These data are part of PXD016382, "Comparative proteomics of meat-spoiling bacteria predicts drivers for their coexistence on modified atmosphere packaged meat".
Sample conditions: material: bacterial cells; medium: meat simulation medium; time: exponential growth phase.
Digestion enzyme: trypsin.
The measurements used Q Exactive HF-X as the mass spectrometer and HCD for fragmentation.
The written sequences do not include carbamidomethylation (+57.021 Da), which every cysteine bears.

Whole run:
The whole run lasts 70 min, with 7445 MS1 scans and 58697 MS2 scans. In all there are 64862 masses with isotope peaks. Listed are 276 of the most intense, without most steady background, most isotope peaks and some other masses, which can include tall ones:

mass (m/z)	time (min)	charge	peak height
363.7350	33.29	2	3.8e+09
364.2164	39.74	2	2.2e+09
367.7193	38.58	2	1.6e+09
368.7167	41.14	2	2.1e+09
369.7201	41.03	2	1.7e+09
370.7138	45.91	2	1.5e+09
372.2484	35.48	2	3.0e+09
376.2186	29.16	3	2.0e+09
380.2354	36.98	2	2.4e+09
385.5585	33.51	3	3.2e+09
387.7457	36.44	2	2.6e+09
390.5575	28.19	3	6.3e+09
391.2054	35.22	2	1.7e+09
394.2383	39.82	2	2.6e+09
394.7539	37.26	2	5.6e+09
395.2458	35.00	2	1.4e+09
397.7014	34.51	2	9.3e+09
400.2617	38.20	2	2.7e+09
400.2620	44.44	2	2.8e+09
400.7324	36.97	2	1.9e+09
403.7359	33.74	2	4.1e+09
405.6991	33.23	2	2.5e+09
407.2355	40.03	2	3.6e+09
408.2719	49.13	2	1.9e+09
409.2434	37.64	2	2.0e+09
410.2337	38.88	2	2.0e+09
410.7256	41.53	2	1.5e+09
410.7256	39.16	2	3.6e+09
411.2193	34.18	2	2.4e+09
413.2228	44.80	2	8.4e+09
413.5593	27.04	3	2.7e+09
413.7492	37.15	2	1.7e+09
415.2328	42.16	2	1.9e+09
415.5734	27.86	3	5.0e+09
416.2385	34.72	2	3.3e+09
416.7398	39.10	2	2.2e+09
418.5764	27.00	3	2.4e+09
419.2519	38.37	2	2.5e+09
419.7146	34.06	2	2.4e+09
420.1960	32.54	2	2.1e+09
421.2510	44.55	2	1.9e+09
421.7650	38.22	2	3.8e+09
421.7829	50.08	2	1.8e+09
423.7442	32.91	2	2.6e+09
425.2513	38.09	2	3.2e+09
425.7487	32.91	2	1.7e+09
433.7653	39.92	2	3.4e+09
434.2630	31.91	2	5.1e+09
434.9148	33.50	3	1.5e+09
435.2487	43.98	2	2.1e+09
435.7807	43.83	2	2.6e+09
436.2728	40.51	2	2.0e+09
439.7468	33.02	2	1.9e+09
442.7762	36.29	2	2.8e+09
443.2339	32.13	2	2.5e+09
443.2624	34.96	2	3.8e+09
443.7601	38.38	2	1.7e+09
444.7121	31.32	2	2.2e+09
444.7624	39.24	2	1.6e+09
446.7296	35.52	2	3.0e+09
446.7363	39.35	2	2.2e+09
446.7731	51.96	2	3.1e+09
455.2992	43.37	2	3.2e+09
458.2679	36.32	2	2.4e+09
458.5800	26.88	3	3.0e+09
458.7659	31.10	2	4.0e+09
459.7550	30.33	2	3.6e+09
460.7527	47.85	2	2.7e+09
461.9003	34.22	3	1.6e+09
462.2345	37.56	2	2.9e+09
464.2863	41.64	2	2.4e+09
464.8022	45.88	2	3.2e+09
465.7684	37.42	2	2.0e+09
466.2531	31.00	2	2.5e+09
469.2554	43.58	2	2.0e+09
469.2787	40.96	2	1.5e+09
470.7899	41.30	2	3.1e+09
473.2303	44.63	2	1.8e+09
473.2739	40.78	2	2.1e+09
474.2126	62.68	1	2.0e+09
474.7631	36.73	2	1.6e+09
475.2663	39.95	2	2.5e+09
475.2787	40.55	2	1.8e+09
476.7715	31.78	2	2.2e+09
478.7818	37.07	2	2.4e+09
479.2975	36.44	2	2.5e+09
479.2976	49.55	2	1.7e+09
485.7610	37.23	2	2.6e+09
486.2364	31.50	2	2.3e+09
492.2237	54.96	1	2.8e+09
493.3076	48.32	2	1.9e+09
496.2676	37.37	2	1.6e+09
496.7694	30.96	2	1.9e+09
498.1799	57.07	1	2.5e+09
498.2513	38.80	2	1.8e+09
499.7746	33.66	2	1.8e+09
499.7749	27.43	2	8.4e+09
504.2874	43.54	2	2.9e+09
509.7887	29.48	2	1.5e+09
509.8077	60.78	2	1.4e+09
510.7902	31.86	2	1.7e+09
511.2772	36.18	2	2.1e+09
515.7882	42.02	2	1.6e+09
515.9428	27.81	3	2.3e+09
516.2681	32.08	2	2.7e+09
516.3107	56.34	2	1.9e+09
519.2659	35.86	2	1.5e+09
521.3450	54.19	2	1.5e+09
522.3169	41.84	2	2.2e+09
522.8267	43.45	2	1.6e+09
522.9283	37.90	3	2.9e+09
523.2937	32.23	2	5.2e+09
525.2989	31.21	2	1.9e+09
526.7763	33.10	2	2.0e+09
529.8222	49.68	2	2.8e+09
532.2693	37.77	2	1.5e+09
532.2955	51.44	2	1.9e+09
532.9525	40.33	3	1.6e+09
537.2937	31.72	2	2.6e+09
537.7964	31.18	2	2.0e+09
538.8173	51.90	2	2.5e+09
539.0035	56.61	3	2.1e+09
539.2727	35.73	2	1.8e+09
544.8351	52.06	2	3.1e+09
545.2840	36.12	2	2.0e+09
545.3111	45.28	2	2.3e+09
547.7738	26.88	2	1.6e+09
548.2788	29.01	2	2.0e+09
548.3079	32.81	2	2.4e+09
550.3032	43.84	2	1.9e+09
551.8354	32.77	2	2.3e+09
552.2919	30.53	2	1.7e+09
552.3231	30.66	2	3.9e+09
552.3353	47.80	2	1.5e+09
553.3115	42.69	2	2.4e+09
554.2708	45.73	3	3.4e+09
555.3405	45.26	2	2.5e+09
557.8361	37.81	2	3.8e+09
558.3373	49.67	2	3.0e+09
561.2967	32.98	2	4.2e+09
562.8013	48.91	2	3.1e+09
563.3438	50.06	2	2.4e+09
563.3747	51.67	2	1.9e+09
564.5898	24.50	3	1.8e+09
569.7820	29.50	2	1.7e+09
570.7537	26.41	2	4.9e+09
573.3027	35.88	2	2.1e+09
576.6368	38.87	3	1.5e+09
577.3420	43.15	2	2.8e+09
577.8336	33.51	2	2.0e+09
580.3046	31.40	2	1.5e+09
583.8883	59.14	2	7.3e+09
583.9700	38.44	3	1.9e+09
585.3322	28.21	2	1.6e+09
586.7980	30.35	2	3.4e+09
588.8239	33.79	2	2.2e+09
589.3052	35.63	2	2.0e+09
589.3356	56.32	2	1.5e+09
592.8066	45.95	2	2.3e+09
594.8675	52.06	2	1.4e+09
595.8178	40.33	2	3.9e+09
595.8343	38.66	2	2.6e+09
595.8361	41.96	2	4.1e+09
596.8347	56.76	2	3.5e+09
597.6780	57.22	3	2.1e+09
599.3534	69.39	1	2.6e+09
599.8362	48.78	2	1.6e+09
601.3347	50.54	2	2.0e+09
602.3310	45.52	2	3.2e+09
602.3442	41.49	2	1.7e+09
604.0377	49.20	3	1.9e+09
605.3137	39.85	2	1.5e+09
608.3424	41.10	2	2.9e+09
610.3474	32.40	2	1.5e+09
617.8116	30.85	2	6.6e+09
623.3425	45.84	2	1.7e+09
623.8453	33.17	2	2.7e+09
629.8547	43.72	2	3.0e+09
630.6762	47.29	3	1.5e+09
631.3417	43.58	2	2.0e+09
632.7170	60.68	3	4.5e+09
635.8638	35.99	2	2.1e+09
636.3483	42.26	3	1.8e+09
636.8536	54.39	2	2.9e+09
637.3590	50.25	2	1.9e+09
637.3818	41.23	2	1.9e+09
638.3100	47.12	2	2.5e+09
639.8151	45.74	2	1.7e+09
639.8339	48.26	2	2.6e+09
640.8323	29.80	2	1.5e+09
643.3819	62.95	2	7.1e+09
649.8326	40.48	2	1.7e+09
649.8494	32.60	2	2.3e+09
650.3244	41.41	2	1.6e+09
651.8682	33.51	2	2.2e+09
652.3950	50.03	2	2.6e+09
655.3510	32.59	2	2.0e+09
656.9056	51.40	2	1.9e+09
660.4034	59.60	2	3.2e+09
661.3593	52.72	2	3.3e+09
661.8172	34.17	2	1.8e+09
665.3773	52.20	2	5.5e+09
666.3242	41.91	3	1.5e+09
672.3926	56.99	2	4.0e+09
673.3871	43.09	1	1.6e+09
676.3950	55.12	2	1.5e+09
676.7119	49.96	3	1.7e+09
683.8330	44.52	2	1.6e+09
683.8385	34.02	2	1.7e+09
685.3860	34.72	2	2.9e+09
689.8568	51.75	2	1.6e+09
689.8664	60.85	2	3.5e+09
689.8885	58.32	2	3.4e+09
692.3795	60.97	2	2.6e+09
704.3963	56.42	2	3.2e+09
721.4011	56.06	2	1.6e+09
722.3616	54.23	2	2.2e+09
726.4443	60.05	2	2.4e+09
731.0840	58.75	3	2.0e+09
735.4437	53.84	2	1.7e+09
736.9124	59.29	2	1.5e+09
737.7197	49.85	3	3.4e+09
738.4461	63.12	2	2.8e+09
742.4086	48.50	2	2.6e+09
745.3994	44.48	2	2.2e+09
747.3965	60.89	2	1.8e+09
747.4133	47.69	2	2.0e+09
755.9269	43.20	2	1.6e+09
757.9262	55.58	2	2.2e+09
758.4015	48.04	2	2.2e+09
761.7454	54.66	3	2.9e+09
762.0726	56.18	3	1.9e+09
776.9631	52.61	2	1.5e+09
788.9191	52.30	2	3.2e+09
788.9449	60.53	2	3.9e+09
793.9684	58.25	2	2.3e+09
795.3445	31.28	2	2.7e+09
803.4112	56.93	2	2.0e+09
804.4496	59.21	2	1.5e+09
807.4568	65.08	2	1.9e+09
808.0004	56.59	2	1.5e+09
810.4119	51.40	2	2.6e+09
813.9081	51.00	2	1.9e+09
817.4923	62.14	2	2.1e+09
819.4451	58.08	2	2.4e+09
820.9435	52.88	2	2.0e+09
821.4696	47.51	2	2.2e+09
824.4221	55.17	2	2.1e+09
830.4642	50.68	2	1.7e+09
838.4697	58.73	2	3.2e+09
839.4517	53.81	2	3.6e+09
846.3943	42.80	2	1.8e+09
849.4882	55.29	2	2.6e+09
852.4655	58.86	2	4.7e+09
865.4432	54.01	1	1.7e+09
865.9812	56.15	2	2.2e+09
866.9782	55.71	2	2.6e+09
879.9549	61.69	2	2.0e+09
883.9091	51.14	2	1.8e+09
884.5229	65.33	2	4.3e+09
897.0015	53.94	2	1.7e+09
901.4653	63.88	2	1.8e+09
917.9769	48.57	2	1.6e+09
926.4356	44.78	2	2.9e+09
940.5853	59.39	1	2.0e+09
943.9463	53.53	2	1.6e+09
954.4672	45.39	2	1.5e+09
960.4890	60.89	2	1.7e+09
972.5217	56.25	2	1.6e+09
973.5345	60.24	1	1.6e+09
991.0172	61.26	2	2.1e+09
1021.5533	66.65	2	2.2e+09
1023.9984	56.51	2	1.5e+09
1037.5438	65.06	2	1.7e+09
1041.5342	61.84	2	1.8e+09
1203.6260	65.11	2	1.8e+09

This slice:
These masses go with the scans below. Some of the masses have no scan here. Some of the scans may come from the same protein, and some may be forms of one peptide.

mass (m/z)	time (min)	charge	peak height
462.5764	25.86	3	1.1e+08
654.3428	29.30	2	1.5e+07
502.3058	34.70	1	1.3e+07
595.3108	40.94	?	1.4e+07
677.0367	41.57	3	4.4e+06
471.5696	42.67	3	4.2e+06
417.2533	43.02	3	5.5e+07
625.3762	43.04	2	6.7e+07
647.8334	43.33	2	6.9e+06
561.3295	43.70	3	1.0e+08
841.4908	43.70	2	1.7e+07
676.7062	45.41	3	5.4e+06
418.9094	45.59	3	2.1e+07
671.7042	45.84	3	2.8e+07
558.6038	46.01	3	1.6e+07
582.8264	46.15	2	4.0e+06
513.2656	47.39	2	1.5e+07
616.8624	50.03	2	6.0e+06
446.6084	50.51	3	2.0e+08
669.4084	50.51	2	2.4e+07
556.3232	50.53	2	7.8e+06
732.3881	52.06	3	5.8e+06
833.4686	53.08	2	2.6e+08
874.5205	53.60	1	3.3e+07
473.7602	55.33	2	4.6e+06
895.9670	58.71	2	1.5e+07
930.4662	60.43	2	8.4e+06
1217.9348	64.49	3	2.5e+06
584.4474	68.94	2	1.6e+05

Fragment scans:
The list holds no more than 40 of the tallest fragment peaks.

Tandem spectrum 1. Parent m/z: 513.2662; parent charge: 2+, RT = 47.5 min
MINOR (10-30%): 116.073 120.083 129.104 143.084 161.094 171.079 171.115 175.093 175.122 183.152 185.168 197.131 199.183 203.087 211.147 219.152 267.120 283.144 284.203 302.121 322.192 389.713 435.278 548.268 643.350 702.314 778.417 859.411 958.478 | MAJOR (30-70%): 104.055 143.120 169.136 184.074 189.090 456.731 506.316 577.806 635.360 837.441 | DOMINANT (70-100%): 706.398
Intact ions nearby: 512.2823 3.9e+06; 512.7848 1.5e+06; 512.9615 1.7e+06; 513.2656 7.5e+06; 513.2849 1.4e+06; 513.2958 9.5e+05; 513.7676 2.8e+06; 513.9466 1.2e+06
Ion assignments: 175.122 y1, 322.192 y2, 435.278 y3, 506.316 y4, 635.360 y5, 706.398 y6, 837.441 y7, 189.090 b2, 171.079 b2-H2O, 302.121 b3-H2O, 161.094 a2, 175.093 internal MA-CO, 203.087 internal MA, 104.055 M immonium, 120.083 F immonium
Hits:
1. STMAEAIFR (confidence 99%)
From: protein-tyrosine-phosphatase (CNY62_08560, A0A291BZ00)

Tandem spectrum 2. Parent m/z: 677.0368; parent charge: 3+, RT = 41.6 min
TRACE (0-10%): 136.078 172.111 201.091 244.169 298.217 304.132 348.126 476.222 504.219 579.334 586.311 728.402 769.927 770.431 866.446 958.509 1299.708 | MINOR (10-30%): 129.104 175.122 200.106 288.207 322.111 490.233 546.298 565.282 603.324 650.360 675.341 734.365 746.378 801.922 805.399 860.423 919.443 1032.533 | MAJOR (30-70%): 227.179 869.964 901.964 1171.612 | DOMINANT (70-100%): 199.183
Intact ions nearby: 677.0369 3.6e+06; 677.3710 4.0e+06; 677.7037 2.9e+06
Ion assignments: 175.122 y1, 288.207 y2, 546.298 y4, 675.341 y5, 746.378 y6, 860.423 y7, 1171.612 y10, 586.311 y10++, 1299.708 y11, 650.360 y11++, 728.402 y13++, 801.922 y14++, 866.446 y15++, 901.964 y16++, 958.509 y17++, 227.179 b2, 298.217 b3, 769.927 y14-CH4SO++, 869.964 y16-CH4SO++, 199.183 a2, 201.091 internal AE, 348.126 internal AEM[+15.9949], 770.431 y14-CH4SO++ M+1
Hits:
1. IIAEM[+15.9949]GVKPTINAEEEIR (confidence 99%)
From: NH(3)-dependent NAD(+) synthetase (nadE, A0A1D2LV42)
Likely co-fragmented peptide: SSM[+15.9949]INAMLGEER [z=2] - 322.111 b3, 490.233 y4, 734.365 y6, 805.399 y7, 919.443 y8, 1032.533 y9

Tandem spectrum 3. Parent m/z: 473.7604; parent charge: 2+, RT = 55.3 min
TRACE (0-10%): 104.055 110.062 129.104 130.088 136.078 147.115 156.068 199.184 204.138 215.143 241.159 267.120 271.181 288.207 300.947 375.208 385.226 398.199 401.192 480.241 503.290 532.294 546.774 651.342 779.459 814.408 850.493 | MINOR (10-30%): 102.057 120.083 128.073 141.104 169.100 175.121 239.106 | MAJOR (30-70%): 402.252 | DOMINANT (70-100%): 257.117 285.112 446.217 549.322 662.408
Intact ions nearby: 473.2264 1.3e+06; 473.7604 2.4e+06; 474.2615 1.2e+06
Ion assignments: none
Hits: no confident match

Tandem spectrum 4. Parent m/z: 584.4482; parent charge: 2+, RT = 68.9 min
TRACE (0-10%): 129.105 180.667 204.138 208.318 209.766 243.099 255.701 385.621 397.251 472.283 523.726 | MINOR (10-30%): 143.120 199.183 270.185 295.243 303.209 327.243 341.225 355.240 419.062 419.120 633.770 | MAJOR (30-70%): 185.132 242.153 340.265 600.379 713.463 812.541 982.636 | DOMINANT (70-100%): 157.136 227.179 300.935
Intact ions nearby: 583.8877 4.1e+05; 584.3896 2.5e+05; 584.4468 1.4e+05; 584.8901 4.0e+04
Ion assignments: none
Hits: no peptide assigned

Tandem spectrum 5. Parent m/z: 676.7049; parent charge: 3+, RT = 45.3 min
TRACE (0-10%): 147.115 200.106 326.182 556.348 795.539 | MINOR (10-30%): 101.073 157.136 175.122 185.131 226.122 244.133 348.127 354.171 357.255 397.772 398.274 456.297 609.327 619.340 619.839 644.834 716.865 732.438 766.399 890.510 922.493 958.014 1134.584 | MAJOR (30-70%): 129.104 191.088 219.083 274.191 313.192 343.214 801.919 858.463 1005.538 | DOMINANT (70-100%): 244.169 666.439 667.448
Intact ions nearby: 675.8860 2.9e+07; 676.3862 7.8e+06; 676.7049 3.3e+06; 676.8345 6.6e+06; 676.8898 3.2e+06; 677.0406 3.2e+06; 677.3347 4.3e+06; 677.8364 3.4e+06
Ion assignments: 175.122 y1, 274.191 y2, 716.865 y12++, 766.399 y13++, 801.919 y14++, 858.463 y15++, 922.493 y16++, 958.014 y17++, 185.131 b2, 313.192 b3, 157.136 a2, 101.073 Q immonium
Hits:
1. IAQIAVSELREETQADVR (confidence 90%)
From: NH(3)-dependent NAD(+) synthetase (nadE, A0A1D2LV42)
Likely co-fragmented peptide: M[+15.9949]AEDGTFEVLPK [z=2] - 147.115 y1, 219.083 b2, 244.169 y2, 348.127 b3, 357.255 y3, 732.438 y6, 890.510 y8, 1005.538 y9, 1134.584 y10

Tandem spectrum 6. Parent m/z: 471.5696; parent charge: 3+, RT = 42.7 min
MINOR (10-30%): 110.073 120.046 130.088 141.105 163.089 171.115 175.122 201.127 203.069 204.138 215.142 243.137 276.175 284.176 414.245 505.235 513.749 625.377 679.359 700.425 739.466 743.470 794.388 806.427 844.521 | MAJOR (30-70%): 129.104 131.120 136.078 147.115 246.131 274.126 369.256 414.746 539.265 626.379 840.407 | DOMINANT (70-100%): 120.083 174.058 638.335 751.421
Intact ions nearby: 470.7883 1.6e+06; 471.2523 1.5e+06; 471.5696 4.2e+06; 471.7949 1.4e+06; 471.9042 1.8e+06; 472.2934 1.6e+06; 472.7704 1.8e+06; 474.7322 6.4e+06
Ion assignments: 175.122 y1, 840.407 y7, 513.749 y8++, 274.126 b2, 505.235 y8-NH3++, 246.131 a2, 110.073 H immonium
Hits:
1. LCLWGEQHVDR (confidence 70%)
2. something else (confidence 30%)
From: Transcriptional regulator (ytcD, A0A1D2KGF9), if the peptide is right

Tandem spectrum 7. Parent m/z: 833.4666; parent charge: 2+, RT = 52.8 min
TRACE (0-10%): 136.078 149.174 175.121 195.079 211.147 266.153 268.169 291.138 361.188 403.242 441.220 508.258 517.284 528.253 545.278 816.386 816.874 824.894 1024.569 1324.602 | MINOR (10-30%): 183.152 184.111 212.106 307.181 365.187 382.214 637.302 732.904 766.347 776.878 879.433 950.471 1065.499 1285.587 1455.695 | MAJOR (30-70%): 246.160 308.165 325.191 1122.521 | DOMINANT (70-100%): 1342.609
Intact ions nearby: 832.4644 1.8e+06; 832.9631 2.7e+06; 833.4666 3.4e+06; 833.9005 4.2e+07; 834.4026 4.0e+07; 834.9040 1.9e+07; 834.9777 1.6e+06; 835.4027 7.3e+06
Ion assignments: 175.121 y1, 1024.569 y9, 732.904 y13++
Hits:
1. SLPTELGHITDVINR selected as M+1 (confidence 40%)
2. something else (confidence 60%)
From: DNA mismatch repair protein MutL (mutL, A0A2X0S420), if the peptide is right

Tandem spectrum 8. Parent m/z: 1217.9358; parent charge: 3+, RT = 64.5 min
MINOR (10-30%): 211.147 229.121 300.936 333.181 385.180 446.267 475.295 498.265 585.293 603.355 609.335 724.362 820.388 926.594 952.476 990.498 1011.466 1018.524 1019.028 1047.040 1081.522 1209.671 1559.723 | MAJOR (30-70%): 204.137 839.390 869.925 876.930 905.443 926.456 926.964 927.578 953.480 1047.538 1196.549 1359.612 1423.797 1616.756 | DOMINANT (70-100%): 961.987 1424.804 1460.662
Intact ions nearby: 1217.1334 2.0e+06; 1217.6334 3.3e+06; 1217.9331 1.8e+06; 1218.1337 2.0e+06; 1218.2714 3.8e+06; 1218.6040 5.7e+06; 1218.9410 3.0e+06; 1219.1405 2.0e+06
Ion assignments: 204.137 y2, 333.181 y3, 446.267 y4, 609.335 y5, 724.362 y6, 839.390 y7, 952.476 y8, 1081.522 y9, 1196.549 y10, 1359.612 y11, 1460.662 y12, 1559.723 y13, 1616.756 y14, 211.147 b2, 498.265 b5, 876.930 b16++, 961.987 b18++, 1018.524 b19++, 1047.040 b20++, 953.480 b18-NH3++, 229.121 internal DL, 385.180 internal PTAD, 1019.028 b19++ M+1, 1047.538 b20++ M+1
Hits:
1. IPTADLEEDRPALSDEVALGVTYDEIDDYLEGK (confidence 99%)
From: NH(3)-dependent NAD(+) synthetase (nadE, A0A1D2LV42)

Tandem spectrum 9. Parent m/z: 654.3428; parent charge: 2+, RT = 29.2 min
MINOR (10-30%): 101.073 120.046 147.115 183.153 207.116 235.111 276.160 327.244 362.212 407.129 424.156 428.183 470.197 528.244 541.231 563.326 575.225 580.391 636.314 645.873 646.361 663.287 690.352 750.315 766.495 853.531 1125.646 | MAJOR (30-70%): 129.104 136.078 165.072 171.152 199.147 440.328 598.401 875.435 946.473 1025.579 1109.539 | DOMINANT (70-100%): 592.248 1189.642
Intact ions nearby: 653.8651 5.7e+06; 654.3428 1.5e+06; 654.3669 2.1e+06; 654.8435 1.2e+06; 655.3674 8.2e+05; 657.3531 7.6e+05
Ion assignments: 147.115 y1, 690.352 y7, 875.435 y9, 946.473 y10, 1109.539 y11, 199.147 b2, 362.212 b3, 129.104 y1-H2O, 171.152 a2, 101.073 Q immonium, 136.078 Y immonium
Hits:
1. VVYAGQGSNDVAK (confidence 90%)
From: Amino acid ABC transporter substrate-binding protein (tcyK, A0A1D2LNT2)

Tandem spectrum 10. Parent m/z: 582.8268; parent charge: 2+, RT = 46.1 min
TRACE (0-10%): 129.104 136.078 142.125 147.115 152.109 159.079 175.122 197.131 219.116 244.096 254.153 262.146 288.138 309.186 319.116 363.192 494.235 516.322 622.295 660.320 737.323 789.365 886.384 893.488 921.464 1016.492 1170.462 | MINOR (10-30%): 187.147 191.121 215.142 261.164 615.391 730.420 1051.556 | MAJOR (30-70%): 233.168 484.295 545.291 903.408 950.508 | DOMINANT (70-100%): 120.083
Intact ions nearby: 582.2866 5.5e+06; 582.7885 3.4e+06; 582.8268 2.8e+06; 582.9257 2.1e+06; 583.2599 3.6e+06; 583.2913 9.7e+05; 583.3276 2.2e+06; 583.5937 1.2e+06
Ion assignments: 175.122 y1, 516.322 y4, 615.391 y5, 730.420 y6, 893.488 y7, 950.508 y8, 1051.556 y9, 215.142 b2, 197.131 b2-H2O, 254.153 b3-H2O, 187.147 a2, 136.078 Y immonium
Hits:
1. LTGYDVELVR (confidence 99%)
From: Amino acid ABC transporter substrate-binding protein (tcyK, A0A1D2LNT2)
Likely co-fragmented peptide: FLNEDPWSR [z=2] - 261.164 b2, 545.291 y4, 660.320 y5, 789.365 y6, 903.408 y7, 1016.492 y8

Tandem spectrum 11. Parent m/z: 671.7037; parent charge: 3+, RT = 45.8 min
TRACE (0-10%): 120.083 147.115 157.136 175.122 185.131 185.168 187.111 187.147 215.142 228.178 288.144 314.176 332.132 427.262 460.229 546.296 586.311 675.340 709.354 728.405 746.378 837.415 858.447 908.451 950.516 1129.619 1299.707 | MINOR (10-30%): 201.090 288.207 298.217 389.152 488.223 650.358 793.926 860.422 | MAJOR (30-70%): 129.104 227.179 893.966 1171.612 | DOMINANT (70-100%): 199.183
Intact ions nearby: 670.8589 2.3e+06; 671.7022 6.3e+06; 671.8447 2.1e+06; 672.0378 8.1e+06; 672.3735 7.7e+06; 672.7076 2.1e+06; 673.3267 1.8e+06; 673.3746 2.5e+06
Against scan 2, the neutral mass is about 16.00 Da lighter. Recurring here: scan 2's y5, y6, y7, y10, y10++, y11, y11++ and y13++. Moved by the same mass, divided by the ion's charge: that scan's y14++ to 793.926, y15++ to 858.447, y16++ to 893.966, y17++ to 950.516.
Ion assignments: 175.122 y1, 288.207 y2, 546.296 y4, 675.340 y5, 746.378 y6, 860.422 y7, 1171.612 y10, 586.311 y10++, 1299.707 y11, 650.358 y11++, 728.405 y13++, 793.926 y14++, 858.447 y15++, 893.966 y16++, 950.516 y17++, 227.179 b2, 298.217 b3, 427.262 b4, 199.183 a2, 157.136 internal IA-CO, 185.131 internal IA, 187.147 internal TI-CO, 201.090 internal AE, 215.142 internal TI, 288.144 internal MGV, 314.176 internal IAE, 332.132 internal AEM, 389.152 internal AEMG
Hits:
1. IIAEMGVKPTINAEEEIR (confidence 99%)
From: NH(3)-dependent NAD(+) synthetase (nadE, A0A1D2LV42)

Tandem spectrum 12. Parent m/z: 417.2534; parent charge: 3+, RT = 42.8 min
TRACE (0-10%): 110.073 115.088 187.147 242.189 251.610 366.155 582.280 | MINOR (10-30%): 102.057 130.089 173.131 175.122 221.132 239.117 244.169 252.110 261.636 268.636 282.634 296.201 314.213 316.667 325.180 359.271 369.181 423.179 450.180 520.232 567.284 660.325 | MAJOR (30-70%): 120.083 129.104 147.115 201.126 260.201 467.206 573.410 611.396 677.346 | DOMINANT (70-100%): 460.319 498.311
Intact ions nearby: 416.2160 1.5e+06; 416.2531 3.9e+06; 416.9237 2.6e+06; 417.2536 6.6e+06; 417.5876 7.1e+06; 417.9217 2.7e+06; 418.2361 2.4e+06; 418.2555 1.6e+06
Ion assignments: 147.115 y1, 260.201 y2, 359.271 y3, 460.319 y4, 573.410 y5, 366.155 b3, 467.206 b4, 282.634 b5++, 677.346 b6, 129.104 y1-H2O, 130.089 y1-NH3, 242.189 y2-H2O, 450.180 b4-NH3, 660.325 b6-NH3, 296.201 internal ITV-H2O, 314.213 internal ITV, 110.073 H immonium
Hits:
1. NNHTPLITVLK (confidence 99%)
From: Bacteriocin immunity protein (BTBSAS_260014, A0A2X0S7H9)

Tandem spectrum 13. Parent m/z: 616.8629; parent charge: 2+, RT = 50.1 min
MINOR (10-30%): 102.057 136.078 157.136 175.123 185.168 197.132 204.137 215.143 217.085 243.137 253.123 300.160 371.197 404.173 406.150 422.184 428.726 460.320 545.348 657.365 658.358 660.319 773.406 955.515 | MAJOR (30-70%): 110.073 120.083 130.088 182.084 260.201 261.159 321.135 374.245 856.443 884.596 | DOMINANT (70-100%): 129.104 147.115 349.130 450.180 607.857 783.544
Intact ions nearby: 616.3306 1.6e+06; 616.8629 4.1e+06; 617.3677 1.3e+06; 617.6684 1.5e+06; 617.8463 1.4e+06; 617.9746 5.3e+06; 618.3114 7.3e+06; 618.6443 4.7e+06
Ion assignments: 147.115 y1, 260.201 y2, 460.320 y4, 783.544 y7, 884.596 y8, 349.130 b3, 450.180 b4, 660.319 b6, 773.406 b7, 129.104 y1-H2O, 130.088 y1-NH3, 856.443 b8-H2O, 428.726 b8-H2O++, 955.515 b9-H2O, 321.135 a3, 422.184 a4, 607.857 precursor-H2O++, 197.132 internal IT-H2O, 215.143 internal IT, 110.073 H immonium
Hits:
1. N[-17.0265]NHTPLITVLK (confidence 35%)
2. NN[-17.0265]HTPLITVLK (confidence 35%)
3. something else (confidence 30%)
Too few site-determining ions to place the modification firmly.
From: Bacteriocin immunity protein (BTBSAS_260014, A0A2X0S7H9), if the peptide is right

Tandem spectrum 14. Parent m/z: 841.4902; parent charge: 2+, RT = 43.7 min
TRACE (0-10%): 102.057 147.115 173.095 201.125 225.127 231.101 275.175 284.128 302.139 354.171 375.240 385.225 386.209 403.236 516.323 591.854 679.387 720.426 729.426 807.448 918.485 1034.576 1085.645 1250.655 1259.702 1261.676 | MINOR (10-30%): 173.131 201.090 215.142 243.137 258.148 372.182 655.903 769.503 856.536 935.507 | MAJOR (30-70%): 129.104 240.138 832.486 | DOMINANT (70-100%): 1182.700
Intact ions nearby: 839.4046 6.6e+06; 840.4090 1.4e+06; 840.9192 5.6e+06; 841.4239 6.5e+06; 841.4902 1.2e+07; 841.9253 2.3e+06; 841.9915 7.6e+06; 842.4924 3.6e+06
Ion assignments: 375.240 y3, 769.503 y7, 856.536 y8, 1085.645 y10, 1182.700 y11, 591.854 y11++, 655.903 y12++, 720.426 y13++, 243.137 b2, 372.182 b3, 225.127 b2-H2O, 354.171 b3-H2O, 102.057 a1, 215.142 a2, 832.486 precursor-H2O++, 173.131 internal LS-CO, 201.125 internal LS, 240.138 internal EK-H2O, 258.148 internal EK
Hits:
1. ELEKPTQSPALILSR (confidence 99%)
From: Bacteriocin immunity protein (BTBSAS_260014, A0A2X0S7H9)
Likely co-fragmented peptide: AETESEVQQYLQQK [z=2] - 147.115 y1, 201.090 b2, 275.175 y2, 302.139 b3, 403.236 y3, 516.323 y4, 679.387 y5, 807.448 y6, 935.507 y7, 1034.576 y8, 1250.655 y10

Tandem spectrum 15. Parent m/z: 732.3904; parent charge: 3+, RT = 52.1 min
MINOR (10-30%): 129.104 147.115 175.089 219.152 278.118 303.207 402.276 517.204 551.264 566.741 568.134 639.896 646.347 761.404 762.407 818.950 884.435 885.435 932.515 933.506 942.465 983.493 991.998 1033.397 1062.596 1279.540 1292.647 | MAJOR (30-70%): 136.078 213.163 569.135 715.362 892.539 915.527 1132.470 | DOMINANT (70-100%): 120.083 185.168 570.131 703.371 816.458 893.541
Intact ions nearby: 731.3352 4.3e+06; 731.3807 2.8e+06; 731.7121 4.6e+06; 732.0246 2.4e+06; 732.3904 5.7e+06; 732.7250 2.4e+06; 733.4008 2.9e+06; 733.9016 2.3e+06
Ion assignments: 147.115 y1, 1292.647 y11, 942.465 y17++, 991.998 y18++, 213.163 b2, 129.104 y1-H2O, 983.493 y18-NH3++, 185.168 a2, 120.083 F immonium
Hits:
1. VIVGTGTQFPNVCFIDKDGK (confidence 60%)
2. something else (confidence 40%)
From: Amino acid ABC transporter substrate-binding protein (tcyK, A0A1D2LNT2), if the peptide is right
Likely co-fragmented peptide: EEMERDENVFVLGEDVGVK [z=3] - 303.207 y3, 402.276 y4, 646.347 y6, 703.371 y7, 816.458 y8, 915.527 y9, 1033.397 b8, 1062.596 y10, 1132.470 b9, 1279.540 b10

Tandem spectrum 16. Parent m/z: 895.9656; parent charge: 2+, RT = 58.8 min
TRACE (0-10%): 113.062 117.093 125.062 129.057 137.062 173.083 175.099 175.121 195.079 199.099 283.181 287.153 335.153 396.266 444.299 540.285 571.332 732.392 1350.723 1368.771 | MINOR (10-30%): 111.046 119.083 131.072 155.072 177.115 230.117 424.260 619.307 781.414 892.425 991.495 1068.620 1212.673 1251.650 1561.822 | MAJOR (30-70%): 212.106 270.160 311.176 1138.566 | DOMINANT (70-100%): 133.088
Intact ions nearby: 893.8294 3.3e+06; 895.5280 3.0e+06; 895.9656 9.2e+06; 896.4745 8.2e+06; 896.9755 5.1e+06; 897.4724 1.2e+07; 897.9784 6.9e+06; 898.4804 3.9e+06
Ion assignments: 175.121 y1, 335.153 y2, 619.307 y5, 732.392 y6, 892.425 y7, 991.495 y8, 1138.566 y9, 1251.650 y10, 1350.723 y11, 1561.822 y13, 781.414 y13++, 230.117 b2, 540.285 b5, 212.106 b2-H2O, 311.176 internal PNV, 424.260 internal PNVL, 571.332 internal PNVLF
Hits:
1. TQPNVLFVCLGNICR (confidence 99%)
From: protein-tyrosine-phosphatase (CNY62_08560, A0A291BZ00)

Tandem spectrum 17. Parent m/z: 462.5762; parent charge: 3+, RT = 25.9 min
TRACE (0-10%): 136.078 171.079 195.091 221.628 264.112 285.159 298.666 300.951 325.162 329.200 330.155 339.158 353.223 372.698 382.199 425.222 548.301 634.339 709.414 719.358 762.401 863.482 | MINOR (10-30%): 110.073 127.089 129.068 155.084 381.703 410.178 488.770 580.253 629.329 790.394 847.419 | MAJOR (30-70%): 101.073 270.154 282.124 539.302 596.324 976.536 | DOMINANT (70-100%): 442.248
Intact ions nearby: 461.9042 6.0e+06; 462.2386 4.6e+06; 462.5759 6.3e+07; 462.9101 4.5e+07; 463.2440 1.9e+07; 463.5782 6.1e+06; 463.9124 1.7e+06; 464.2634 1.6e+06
Ion assignments: none
Hits: no confident match

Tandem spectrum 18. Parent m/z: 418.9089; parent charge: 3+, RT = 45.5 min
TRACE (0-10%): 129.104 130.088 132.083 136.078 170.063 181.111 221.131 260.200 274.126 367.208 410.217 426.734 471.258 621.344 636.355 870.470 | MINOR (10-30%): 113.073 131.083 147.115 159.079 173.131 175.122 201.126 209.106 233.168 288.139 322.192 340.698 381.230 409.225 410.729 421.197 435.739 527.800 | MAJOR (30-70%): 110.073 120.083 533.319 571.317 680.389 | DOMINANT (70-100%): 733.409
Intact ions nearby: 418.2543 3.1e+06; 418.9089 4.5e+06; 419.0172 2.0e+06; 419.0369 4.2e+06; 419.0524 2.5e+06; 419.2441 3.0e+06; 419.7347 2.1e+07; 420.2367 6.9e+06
Ion assignments: 175.122 y1, 322.192 y2, 409.225 y3, 636.355 y5, 870.470 y7, 435.739 y7++, 471.258 y8++, 527.800 y9++, 571.317 y10++, 201.126 b2, 733.409 b7, 367.208 b7++, 426.734 y7-H2O++, 173.131 a2, 181.111 internal AH-CO, 209.106 internal AH, 110.073 H immonium, 120.083 F immonium
Hits:
1. LSLAHPNISFR (confidence 99%)
From: DNA mismatch repair protein MutL (mutL, A0A2X0S420)

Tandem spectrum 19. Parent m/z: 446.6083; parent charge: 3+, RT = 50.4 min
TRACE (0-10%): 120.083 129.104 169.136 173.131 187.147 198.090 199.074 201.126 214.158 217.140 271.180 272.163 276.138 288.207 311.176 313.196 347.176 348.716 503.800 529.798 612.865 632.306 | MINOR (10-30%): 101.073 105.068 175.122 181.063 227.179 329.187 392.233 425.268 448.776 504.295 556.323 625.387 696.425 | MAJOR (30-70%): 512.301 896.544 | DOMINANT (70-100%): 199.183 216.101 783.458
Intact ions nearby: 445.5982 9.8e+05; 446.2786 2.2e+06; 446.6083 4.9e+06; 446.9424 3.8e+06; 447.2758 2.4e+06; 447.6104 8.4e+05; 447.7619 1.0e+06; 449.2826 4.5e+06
Ion assignments: 175.122 y1, 288.207 y2, 425.268 y3, 512.301 y4, 625.387 y5, 313.196 y5++, 696.425 y6, 348.716 y6++, 783.458 y7, 392.233 y7++, 896.544 y8, 448.776 y8++, 556.323 y10++, 612.865 y11++, 227.179 b2, 271.180 y2-NH3, 503.800 y9-H2O++, 504.295 y9-NH3++, 199.183 a2, 173.131 internal LS-CO, 198.090 internal SQ-H2O, 201.126 internal LS, 216.101 internal SQ, 272.163 internal LSA, 311.176 internal LSQ-H2O, 329.187 internal LSQ, 101.073 Q immonium
Hits:
1. LLSQLSALSHIR (confidence 99%)
From: Bacteriocin immunity protein (BTBSAS_260014, A0A2X0S7H9)

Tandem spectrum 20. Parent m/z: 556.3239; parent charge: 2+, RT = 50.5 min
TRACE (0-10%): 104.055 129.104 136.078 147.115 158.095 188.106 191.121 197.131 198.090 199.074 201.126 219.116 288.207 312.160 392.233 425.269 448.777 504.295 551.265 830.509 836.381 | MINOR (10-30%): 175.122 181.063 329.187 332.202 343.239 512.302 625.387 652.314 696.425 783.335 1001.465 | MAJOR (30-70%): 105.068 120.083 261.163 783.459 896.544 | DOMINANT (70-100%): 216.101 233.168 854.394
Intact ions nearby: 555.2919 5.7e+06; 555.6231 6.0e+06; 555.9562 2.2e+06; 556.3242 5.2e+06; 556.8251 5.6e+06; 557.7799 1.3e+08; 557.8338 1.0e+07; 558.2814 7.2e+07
Compared with scan 19, this peptide measures about 226.17 Da lighter. The two peak together, so the shorter may have broken off the longer in the ion source. Recurring here: scan 19's y3, y4, y5, y6, y7, y7++, y8 and y8++.
Ion assignments: 175.122 y1, 288.207 y2, 425.269 y3, 512.302 y4, 625.387 y5, 696.425 y6, 783.459 y7, 392.233 y7++, 896.544 y8, 448.777 y8++, 216.101 b2, 329.187 b3, 158.095 y1-NH3, 504.295 y9-NH3++, 198.090 b2-H2O, 199.074 b2-NH3, 312.160 b3-NH3, 188.106 a2, 201.126 internal LS
Hits:
1. SQLSALSHIR (confidence 99%)
From: Bacteriocin immunity protein (BTBSAS_260014, A0A2X0S7H9)

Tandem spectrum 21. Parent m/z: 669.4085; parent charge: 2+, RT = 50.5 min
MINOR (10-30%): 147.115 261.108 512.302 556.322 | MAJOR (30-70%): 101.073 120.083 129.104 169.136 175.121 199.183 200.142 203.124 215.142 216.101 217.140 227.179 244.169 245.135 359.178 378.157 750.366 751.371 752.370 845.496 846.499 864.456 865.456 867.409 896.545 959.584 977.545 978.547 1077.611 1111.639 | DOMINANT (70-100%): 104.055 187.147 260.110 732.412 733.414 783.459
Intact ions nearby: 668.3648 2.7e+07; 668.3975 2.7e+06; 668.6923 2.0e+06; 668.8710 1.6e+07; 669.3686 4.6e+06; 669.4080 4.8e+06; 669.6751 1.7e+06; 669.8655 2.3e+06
The same neutral mass as scan 19, in a different charge state and at about the same time. Recurring here: that scan's b2, y1, y4, y7, y8 and y10++.
Ion assignments: 175.121 y1, 512.302 y4, 783.459 y7, 896.545 y8, 1111.639 y10, 556.322 y10++, 227.179 b2, 199.183 a2, 101.073 Q immonium
Hits:
1. LLSQLSALSHIR (confidence 90%)
From: Bacteriocin immunity protein (BTBSAS_260014, A0A2X0S7H9)

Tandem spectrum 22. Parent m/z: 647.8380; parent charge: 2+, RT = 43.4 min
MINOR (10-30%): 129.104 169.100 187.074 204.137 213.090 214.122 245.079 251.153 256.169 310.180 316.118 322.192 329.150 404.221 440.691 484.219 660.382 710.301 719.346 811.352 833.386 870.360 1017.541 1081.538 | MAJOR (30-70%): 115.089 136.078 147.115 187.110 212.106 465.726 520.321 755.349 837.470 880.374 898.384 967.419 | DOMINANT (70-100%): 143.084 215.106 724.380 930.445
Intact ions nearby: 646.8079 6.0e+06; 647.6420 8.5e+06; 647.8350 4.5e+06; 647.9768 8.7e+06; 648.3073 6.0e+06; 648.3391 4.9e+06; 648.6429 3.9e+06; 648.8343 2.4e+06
Ion assignments: 147.115 y1, 136.078 Y immonium
Hits:
1. YSEAELVDIQK (confidence 60%)
2. something else (confidence 40%)
From: DUF72 domain-containing protein (BTBSAS_10102, A0A2X0QCF8), if the peptide is right

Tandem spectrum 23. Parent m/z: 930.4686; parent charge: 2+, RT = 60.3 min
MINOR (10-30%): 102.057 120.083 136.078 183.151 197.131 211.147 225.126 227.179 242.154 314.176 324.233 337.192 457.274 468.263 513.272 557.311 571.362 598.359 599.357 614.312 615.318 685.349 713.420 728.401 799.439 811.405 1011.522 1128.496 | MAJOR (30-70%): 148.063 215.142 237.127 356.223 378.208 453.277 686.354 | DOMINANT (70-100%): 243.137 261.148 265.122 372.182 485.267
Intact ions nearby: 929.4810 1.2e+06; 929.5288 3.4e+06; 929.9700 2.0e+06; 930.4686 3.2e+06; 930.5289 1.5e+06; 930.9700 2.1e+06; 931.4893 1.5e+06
Ion assignments: 148.063 y1, 261.148 y2, 713.420 y6, 265.122 b2, 378.208 b3, 243.137 y2-H2O, 372.182 y3-H2O, 485.267 y4-H2O, 598.359 y5-H2O, 1128.496 b10-H2O, 237.127 a2, 183.151 internal PL-CO, 211.147 internal PL, 227.179 internal LL, 324.233 internal PLL, 356.223 internal LLE, 453.277 internal PLLE, 102.057 E immonium, 136.078 Y immonium, 599.357 y5-H2O M+1
Hits:
1. TYIYTTDNSSPLLELE selected as M+1 (confidence 85%)
2. something else (confidence 15%)
From: MarR family transcriptional regulator (CNY62_07660, A0A1D2LNZ8)

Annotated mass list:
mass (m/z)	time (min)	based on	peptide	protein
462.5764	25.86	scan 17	not assigned	-
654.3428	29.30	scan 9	VVYAGQGSNDVAK	tcyK
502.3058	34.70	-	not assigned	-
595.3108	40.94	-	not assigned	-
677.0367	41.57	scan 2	IIAEM[+15.9949]GVKPTINAEEEIR	nadE
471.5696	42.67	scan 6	LCLWGEQHVDR (uncertain)	ytcD, if the peptide is right
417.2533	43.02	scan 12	NNHTPLITVLK	Bacteriocin immunity protein (A0A2X0S7H9)
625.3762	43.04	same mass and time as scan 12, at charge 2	NNHTPLITVLK	Bacteriocin immunity protein (A0A2X0S7H9)
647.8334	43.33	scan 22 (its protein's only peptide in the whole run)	YSEAELVDIQK (uncertain)	DUF72 domain-containing protein (A0A2X0QCF8), if the peptide is right (rests on one peptide)
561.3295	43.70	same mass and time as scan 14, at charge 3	ELEKPTQSPALILSR	Bacteriocin immunity protein (A0A2X0S7H9)
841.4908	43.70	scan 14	ELEKPTQSPALILSR	Bacteriocin immunity protein (A0A2X0S7H9)
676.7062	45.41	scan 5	IAQIAVSELREETQADVR	nadE
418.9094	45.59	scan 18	LSLAHPNISFR	mutL
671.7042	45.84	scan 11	IIAEMGVKPTINAEEEIR	nadE
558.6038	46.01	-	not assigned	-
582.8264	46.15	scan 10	LTGYDVELVR	tcyK
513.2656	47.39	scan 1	STMAEAIFR	protein-tyrosine-phosphatase (A0A291BZ00)
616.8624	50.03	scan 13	N[-17.0265]NHTPLITVLK (only a guess)	Bacteriocin immunity protein (A0A2X0S7H9), if the peptide is right
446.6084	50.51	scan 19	LLSQLSALSHIR	Bacteriocin immunity protein (A0A2X0S7H9)
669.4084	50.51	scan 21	LLSQLSALSHIR	Bacteriocin immunity protein (A0A2X0S7H9)
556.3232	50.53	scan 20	SQLSALSHIR	Bacteriocin immunity protein (A0A2X0S7H9)
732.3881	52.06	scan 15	VIVGTGTQFPNVCFIDKDGK (uncertain)	tcyK, if the peptide is right
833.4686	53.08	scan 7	SLPTELGHITDVINR selected as M+1 (only a guess)	mutL, if the peptide is right
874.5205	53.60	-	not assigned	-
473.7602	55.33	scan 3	not assigned	-
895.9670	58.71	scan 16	TQPNVLFVCLGNICR	protein-tyrosine-phosphatase (A0A291BZ00)
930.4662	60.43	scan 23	TYIYTTDNSSPLLELE selected as M+1	MarR family transcriptional regulator (A0A1D2LNZ8)
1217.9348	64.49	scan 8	IPTADLEEDRPALSDEVALGVTYDEIDDYLEGK	nadE
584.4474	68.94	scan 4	not assigned	-

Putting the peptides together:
- Scans 1 and 16: 2 peptides of protein-tyrosine-phosphatase (CNY62_08560, A0A291BZ00). These scans cover residues 8-31 of its 161 residues.
- Scans 2, 5, 8 and 11: 3 peptides of NH(3)-dependent NAD(+) synthetase (nadE, A0A1D2LV42). These scans cover residues 7-24, 59-76 and 208-240 of its 274 residues.
- Scans 9 and 10: 2 peptides of Amino acid ABC transporter substrate-binding protein (tcyK, A0A1D2LNT2). These scans cover residues 56-65 and 171-183 of its 270 residues. Scan 15 may belong here too.
- Scans 12, 14, 19, 20 and 21: 4 peptides of Bacteriocin immunity protein (BTBSAS_260014, A0A2X0S7H9). These scans cover residues 29-39, 44-58 and 81-92 of its 95 residues. Scan 13 may belong here too.